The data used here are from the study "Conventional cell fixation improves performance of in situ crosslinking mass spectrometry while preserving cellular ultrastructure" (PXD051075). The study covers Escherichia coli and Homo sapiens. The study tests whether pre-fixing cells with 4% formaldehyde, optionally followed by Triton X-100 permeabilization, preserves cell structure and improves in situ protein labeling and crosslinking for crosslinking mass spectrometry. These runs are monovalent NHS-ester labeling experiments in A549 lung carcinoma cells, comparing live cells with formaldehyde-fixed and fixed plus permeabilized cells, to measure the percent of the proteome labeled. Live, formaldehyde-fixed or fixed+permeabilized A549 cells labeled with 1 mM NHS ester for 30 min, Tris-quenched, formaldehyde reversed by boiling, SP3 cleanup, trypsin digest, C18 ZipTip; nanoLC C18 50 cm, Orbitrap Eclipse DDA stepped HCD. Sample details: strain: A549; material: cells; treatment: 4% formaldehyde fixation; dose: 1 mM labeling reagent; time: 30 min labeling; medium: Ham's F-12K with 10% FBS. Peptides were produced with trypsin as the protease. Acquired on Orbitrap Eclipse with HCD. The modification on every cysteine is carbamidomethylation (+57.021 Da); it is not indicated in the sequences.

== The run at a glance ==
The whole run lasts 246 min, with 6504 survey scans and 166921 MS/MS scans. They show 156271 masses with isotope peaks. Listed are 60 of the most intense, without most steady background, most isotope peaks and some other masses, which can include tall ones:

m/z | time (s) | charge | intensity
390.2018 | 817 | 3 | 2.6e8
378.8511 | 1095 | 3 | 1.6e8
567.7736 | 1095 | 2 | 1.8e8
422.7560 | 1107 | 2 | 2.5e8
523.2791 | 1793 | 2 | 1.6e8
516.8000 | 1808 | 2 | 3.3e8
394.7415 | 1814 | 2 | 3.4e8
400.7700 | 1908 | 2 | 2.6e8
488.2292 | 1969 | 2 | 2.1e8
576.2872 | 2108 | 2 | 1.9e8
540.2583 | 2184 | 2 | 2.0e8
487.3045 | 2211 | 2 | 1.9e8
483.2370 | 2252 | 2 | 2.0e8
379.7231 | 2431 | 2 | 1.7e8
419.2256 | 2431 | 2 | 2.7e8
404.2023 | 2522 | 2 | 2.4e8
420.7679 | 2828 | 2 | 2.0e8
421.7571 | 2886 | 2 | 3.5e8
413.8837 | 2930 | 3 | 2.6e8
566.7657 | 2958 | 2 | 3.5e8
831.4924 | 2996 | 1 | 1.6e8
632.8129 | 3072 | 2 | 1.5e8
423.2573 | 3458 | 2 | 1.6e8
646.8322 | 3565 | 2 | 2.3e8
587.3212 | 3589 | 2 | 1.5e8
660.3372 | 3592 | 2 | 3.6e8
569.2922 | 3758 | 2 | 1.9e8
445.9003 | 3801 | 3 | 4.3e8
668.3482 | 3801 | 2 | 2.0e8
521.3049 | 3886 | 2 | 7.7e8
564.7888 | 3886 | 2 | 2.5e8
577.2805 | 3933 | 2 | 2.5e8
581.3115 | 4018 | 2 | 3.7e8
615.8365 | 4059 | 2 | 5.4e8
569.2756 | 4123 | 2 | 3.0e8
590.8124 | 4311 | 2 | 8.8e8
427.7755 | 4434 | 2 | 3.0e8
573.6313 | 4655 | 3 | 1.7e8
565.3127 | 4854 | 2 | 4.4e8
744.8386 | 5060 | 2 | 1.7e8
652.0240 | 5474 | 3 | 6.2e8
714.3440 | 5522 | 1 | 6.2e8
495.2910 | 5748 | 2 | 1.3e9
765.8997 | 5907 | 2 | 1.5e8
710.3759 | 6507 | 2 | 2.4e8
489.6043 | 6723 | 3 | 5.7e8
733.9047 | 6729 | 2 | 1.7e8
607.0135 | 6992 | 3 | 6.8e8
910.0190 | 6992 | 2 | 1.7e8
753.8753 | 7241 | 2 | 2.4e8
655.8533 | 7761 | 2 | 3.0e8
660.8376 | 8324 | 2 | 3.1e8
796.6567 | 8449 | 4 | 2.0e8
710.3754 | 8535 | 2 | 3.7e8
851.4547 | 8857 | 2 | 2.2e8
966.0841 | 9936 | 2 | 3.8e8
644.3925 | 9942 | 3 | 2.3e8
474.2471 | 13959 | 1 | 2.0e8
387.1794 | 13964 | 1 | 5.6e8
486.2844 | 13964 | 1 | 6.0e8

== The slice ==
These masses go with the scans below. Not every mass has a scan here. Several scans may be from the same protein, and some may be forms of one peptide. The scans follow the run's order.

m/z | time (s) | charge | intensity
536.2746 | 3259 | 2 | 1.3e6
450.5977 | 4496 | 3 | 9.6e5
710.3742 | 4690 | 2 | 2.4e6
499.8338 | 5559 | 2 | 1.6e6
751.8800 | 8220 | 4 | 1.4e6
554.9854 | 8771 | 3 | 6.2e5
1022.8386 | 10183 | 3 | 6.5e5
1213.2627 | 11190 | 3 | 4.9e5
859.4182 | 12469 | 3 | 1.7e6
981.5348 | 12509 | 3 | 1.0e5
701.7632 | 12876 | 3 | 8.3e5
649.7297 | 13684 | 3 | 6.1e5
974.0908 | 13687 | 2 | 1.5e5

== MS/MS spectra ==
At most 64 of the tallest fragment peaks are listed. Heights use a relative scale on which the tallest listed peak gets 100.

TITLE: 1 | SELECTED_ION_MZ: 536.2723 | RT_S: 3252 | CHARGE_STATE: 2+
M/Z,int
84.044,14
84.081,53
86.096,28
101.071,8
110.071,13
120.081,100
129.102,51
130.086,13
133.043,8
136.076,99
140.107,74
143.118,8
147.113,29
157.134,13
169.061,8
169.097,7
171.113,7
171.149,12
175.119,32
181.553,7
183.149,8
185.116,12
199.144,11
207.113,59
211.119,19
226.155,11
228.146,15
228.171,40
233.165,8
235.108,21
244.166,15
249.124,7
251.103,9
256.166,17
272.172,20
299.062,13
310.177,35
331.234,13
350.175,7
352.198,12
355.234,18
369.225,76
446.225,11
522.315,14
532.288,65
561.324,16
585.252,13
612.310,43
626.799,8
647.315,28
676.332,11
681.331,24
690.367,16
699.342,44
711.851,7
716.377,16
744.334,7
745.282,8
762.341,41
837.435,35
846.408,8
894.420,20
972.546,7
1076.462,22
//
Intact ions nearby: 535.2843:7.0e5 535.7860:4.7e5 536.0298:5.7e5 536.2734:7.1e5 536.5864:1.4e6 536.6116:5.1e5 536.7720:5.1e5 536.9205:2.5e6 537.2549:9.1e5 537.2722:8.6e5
Identified fragments:
120.08: imm(F)
136.08: imm(Y)
207.11: a2+
84.08: imm(K-NH3)
129.10: y1-H2O+
837.44: y6+
147.11: y1+
235.11: b2+
561.32: y4+
690.37: y5+
84.04: imm(E-H2O)
130.09: y1-NH3+
331.23: y2+
Top hit: AYFETEK(+56.03)K 0.75

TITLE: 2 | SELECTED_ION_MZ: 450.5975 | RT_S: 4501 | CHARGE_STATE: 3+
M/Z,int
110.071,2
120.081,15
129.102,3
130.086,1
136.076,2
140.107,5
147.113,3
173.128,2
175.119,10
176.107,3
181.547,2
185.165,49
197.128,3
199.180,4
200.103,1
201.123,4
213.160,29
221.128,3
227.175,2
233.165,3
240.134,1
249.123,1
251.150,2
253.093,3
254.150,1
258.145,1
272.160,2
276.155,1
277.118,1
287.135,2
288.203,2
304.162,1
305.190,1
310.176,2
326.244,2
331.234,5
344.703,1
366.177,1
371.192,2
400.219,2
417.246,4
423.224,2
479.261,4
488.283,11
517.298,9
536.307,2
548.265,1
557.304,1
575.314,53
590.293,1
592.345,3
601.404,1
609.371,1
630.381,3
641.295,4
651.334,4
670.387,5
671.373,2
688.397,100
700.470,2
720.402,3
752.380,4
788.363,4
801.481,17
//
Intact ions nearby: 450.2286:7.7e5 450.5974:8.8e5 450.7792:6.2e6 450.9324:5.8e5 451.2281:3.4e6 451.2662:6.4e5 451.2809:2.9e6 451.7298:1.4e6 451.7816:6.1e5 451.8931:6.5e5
Identified fragments:
517.30: y4+
331.23: y2+
199.18: a2+
479.26: b4+
417.25: b7++
630.38: y5+
129.10: y1-H2O+
592.35: b5+
720.40: b6+
147.11: y1+
110.07: imm(H)
227.18: b2+
240.13: b4++
130.09: y1-NH3+
Top hit: LLHDLQIGEK(+56.03)K 0.40

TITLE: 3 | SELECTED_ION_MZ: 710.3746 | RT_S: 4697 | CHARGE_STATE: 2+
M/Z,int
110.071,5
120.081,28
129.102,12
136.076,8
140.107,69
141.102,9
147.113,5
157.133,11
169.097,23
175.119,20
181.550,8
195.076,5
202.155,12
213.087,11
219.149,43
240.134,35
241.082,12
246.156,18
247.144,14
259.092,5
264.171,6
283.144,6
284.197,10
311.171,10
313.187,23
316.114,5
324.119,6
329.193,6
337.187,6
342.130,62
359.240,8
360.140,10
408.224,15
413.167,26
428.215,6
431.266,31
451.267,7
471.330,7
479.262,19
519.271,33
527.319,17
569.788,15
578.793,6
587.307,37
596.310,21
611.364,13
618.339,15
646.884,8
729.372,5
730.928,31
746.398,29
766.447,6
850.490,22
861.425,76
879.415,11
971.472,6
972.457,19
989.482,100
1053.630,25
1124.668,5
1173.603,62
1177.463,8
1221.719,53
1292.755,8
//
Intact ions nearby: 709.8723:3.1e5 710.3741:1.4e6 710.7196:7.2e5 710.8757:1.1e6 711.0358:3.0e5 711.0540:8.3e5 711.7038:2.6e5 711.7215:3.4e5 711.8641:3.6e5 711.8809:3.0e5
Identified fragments:
989.48: y8+
861.43: y7+
1173.60: y9+
219.15: a2+
587.31: y9++
519.27: y4+
431.27: b3+
746.40: y6+
120.08: imm(F)
313.19: internal K(+56.03)Q
175.12: y1+
972.46: y8-NH3+
246.16: y2+
618.34: y5+
247.14: b2+
284.20: internal VK(+56.03)
359.24: y3+
578.79: b9-H2O++
428.22: internal K(+56.03)QD
971.47: y8-H2O+
729.37: y6-NH3+
Top hit: FVK(+56.03)QDQVCIAR 0.90

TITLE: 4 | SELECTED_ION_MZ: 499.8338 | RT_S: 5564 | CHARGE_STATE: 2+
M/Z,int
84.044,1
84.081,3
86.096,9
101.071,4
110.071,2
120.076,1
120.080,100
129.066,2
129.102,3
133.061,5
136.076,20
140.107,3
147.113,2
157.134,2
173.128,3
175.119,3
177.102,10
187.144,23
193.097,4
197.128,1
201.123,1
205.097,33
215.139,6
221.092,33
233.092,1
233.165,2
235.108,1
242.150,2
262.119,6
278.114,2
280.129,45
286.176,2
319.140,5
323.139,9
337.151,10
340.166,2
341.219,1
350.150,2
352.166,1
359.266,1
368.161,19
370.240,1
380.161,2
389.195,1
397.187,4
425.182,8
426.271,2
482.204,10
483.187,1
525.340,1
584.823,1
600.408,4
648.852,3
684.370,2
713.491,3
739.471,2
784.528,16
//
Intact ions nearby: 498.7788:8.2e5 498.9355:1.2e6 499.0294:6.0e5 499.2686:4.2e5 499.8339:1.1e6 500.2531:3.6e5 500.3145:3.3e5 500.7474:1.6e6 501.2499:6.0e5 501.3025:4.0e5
Identified fragments:
187.14: a2+
784.53: y7+
86.10: imm(L/I)
215.14: b2+
600.41: y5+
129.10: y1-H2O+
713.49: y6+
84.08: imm(K-NH3)
286.18: b3+
739.47: b7+
147.11: y1+
370.24: b7++
197.13: b2-H2O+
359.27: y3+
Top hit: TIAIGK(+56.03)VLK 0.75

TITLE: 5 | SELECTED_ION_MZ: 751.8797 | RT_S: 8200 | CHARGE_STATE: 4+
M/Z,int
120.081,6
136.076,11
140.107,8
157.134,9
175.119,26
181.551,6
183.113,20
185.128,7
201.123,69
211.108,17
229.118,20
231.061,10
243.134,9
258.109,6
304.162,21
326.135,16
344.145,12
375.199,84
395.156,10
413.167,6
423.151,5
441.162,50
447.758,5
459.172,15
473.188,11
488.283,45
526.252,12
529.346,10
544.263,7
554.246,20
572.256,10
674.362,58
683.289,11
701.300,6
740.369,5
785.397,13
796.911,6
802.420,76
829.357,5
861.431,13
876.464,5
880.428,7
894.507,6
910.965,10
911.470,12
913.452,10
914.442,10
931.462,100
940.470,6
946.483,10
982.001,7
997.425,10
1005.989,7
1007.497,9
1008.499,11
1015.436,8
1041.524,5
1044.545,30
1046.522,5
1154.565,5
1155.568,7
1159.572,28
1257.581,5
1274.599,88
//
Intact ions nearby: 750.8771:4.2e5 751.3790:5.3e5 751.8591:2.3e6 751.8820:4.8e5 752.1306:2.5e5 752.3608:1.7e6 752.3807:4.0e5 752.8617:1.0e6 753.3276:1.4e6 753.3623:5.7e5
Identified fragments:
175.12: y1+
861.43: y14++
785.40: b6+
526.25: b4-NH3+
911.47: y15++ isotope
946.48: y16++
910.97: y15++
880.43: y7+
982.00: y17++
796.91: y13++
1046.52: y18++
740.37: y12++
Top hit: TQK(+56.03)EIEQEAAVELSQLRDPQHDLDR 0.30

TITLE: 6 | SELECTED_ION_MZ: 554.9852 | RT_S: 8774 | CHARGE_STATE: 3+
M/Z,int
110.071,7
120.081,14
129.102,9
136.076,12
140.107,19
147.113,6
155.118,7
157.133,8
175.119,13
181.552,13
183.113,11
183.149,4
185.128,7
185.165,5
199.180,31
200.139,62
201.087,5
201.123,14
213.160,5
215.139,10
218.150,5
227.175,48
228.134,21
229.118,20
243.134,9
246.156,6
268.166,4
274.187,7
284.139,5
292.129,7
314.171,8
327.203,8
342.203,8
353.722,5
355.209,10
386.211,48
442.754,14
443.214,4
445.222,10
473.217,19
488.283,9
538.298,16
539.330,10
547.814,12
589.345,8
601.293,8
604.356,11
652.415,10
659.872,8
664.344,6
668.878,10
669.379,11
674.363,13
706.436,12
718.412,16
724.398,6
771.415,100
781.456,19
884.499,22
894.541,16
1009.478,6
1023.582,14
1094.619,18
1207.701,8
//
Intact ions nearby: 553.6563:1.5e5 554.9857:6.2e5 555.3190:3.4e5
Identified fragments:
200.14: a2+
228.13: b2+
781.46: y6+
1094.62: y9+
894.54: y7+
718.41: y12++
1023.58: y8+
201.12: y2-NH3+
547.81: y9++
604.36: y10++
669.38: y11++ isotope
539.33: y4+
652.42: y5+
355.21: y3+
668.88: y11++
129.10: y1-H2O+
342.20: internal LVE
327.20: b3+
314.17: internal ELA
659.87: y11-H2O++
1207.70: y10+
110.07: imm(H)
147.11: y1+
218.15: y2+
443.21: internal ELAE
Top hit: NLVELAELELK(+56.03)HAK 0.90

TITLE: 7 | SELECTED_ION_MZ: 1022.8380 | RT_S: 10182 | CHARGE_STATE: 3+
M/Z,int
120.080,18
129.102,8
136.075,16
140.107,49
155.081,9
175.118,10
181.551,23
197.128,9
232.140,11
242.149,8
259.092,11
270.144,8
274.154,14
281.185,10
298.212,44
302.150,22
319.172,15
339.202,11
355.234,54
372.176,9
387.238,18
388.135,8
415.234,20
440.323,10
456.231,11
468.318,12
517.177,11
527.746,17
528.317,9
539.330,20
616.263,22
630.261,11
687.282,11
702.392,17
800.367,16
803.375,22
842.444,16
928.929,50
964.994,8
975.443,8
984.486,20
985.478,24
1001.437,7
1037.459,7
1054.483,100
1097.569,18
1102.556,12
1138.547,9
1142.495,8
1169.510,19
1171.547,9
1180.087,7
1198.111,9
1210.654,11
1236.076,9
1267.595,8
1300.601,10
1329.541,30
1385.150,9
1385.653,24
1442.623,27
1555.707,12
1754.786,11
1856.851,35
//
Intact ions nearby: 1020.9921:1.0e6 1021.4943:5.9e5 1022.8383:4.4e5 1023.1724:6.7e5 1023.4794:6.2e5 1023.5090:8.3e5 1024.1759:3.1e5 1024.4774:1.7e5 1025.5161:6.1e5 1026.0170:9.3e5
Identified fragments:
1054.48: y9+
355.23: b3+
928.93: y16++
298.21: b2+
1856.85: y16+
1329.54: y11+
1442.62: y12+
1385.65: y24++ isotope
985.48: y17++
616.26: y5+
302.15: internal PGF
984.49: b8+
415.23: internal LPGF
1169.51: y10+
1097.57: b9+
120.08: imm(F)
527.75: y9++
319.17: y3+
468.32: b4+
1555.71: y13+
517.18: internal EEEE
456.23: y4+
259.09: internal EE
1210.65: b10+
232.14: y2+
440.32: a4+
175.12: y1+
281.19: b2-NH3+
1385.15: y24++
528.32: internal PGFIL
155.08: internal PG
372.18: internal IEE
388.14: internal EEE
242.15: internal K(+56.03)G
1037.46: y9-NH3+
Top hit: LK(+56.03)GIEEEEILPGFILCDPNNLCHSGR 0.90

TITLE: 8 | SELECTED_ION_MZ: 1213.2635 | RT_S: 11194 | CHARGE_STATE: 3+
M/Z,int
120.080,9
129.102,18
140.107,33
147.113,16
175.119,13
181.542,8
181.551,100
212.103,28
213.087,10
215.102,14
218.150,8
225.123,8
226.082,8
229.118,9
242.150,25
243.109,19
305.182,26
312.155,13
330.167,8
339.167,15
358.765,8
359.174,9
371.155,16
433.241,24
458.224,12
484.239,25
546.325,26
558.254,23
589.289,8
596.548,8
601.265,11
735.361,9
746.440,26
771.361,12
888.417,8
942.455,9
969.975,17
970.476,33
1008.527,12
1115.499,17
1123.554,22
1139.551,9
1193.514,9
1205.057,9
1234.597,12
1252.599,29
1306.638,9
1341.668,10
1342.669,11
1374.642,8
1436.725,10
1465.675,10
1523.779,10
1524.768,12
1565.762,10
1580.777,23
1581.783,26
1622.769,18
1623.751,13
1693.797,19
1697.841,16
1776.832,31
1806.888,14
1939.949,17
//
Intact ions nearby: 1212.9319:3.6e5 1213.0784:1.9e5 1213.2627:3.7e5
Identified fragments: none made
Top hit: not identified

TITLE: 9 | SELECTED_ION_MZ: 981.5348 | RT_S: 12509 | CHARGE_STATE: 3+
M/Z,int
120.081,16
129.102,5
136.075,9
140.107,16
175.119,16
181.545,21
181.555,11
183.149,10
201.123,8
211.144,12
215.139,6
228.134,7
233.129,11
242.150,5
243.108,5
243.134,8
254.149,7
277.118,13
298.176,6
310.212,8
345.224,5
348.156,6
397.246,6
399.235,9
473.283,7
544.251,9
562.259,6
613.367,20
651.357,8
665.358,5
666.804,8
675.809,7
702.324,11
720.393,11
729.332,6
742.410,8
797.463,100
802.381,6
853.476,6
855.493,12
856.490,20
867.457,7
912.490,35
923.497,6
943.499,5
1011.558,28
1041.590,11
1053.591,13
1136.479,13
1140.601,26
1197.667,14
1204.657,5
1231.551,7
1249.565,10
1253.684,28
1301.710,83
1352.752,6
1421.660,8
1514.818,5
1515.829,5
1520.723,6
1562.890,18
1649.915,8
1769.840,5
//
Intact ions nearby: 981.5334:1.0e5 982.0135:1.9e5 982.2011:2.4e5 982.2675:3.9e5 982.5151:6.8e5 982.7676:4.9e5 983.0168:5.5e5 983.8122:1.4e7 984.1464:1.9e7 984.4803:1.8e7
Identified fragments:
1301.71: y11+
613.37: y5+
175.12: y1+
120.08: imm(F)
1053.59: b9+
855.49: y7+
1041.59: y9+
720.39: y13-H2O++
136.08: imm(Y)
399.24: y3-H2O+
742.41: y6+
310.21: internal PVL
651.36: y11++
254.15: internal GVP
348.16: internal PYS
853.48: b7+
1515.83: y14+ isotope
665.36: b11++
1514.82: y14+
1204.66: y10+
Top hit: VLK(+56.03)NNIDSIFEVGGVPYSVLEPVLER 0.25

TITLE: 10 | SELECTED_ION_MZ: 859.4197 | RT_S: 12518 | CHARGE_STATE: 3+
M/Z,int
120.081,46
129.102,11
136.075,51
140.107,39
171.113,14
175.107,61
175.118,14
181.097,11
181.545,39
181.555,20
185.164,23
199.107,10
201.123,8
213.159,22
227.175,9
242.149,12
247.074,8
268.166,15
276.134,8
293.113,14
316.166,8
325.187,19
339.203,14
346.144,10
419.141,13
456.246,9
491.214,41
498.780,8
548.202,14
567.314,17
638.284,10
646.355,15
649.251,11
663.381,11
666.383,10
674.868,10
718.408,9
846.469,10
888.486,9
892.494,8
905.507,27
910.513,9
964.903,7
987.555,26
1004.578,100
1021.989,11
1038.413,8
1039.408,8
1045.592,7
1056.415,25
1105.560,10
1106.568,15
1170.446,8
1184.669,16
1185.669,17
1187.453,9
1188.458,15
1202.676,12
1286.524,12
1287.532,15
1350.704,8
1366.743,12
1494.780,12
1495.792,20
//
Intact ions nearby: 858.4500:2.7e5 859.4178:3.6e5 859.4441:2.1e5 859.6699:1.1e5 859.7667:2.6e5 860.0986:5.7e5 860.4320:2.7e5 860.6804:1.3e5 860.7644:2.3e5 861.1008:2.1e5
Identified fragments: none made
Top hit: unassigned

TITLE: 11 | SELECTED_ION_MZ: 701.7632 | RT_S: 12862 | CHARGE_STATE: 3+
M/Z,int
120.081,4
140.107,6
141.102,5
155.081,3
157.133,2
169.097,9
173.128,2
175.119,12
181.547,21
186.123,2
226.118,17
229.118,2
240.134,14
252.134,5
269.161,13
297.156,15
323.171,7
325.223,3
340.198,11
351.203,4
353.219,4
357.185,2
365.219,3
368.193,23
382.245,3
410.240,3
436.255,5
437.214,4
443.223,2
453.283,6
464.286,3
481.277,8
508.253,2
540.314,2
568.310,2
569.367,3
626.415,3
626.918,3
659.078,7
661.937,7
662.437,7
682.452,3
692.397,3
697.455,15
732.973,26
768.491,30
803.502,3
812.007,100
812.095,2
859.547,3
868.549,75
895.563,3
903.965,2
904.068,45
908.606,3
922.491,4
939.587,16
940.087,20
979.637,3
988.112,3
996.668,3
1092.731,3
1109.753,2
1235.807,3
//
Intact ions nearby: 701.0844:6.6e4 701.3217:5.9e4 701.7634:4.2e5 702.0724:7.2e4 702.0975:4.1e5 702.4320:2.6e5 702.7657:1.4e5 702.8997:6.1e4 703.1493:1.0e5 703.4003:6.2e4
Identified fragments:
812.01: y17++
868.55: y18++
904.07: y19++
768.49: y16++
732.97: y15++
368.19: b5+
940.09: y20++ isotope
226.12: b3+
939.59: y20++
297.16: b4+
697.46: y14++
240.13: internal PAA
269.16: a4+
175.12: y1+
340.20: a5+
169.10: internal PA
481.28: b6+
662.44: y13++ isotope
661.94: y13++
659.08: y21+++
453.28: a6+
141.10: internal PA-CO
353.22: internal PAAL
979.64: y9-NH3+
895.56: y19-NH3++
996.67: y9+
1092.73: y10-NH3+
155.08: internal GP
908.61: y8-NH3+
988.11: y21++
626.92: y12++ isotope
626.42: y12++
859.55: y18-H2O++
568.31: b7+
1109.75: y10+
540.31: a7+
Top hit: AGPAALSAAAAAALAAALLLLRR 0.99

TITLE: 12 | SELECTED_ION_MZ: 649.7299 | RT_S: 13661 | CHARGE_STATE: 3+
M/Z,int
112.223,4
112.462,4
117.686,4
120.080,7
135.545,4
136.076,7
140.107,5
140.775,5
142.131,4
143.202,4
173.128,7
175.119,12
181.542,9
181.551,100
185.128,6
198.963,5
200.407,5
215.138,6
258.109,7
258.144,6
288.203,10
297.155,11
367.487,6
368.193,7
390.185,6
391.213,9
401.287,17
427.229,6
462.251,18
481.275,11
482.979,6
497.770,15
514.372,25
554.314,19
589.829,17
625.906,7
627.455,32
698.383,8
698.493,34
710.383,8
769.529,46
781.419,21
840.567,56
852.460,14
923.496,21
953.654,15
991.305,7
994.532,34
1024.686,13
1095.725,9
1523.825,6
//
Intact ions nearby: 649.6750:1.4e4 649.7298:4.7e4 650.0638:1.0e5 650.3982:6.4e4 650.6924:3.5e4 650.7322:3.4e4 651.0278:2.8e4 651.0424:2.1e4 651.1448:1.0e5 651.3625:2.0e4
Against scan 11, this peptide measures about 156.10 Da lighter. Shared peaks include scan 11's b4+, b5+, b6+ and y1+. Moved by the same mass: that scan's y9+ to 840.57 (y8+ here), y10+ to 953.65 (y9+ here).
Identified fragments:
840.57: y8+
769.53: y7+
994.53: b13+
698.49: y6+
627.46: y5+
514.37: y4+
923.50: b12+
781.42: b10+
401.29: y3+
953.65: y9+
852.46: b11+
1024.69: y10+
175.12: y1+
297.16: b4+
481.28: b6+
288.20: y2+
1095.73: y11+
710.38: b9+
368.19: b5+
185.13: internal AL
Top hit: AGPAALSAAAAAALAAALLLLR 0.99

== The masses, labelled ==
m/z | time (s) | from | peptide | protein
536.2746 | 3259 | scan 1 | AYFETEK(+56.03)K (uncertain) | GSPT1, if the peptide is right
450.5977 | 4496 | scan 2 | LLHDLQIGEK(+56.03)K (only a guess) | RBM25, if the peptide is right
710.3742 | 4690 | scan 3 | FVK(+56.03)QDQVCIAR | GSPT1 (or a close relative)
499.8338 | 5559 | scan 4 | TIAIGK(+56.03)VLK (uncertain) | GSPT1 (or a close relative), if the peptide is right
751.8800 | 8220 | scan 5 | TQK(+56.03)EIEQEAAVELSQLRDPQHDLDR (only a guess) | UQCRFS1, if the peptide is right
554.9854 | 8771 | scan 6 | NLVELAELELK(+56.03)HAK | SNX6
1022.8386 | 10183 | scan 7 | LK(+56.03)GIEEEEILPGFILCDPNNLCHSGR | GSPT1
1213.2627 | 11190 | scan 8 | unknown | -
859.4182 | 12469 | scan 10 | unknown | -
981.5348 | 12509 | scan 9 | VLK(+56.03)NNIDSIFEVGGVPYSVLEPVLER (only a guess) | ELOA, if the peptide is right
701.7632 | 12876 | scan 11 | AGPAALSAAAAAALAAALLLLRR | HTATIP2
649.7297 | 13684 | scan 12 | AGPAALSAAAAAALAAALLLLR | HTATIP2
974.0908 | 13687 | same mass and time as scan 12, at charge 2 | AGPAALSAAAAAALAAALLLLR | HTATIP2

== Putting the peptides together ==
- Scans 3 and 7: 2 peptides of Eukaryotic peptide chain release factor GTP-binding subunit ERF3A (GSPT1, P15170). These scans cover residues 366-391 and 446-456 of its 499 residues. 1 of the peptides could also come from a close relative. Scans 1 and 4 may belong here too.
- Scans 11 and 12: 2 peptides of Isoform 3 of Protein HTATIP2 (HTATIP2, Q9BUP3-3). These scans cover residues 2-24 of its 276 residues.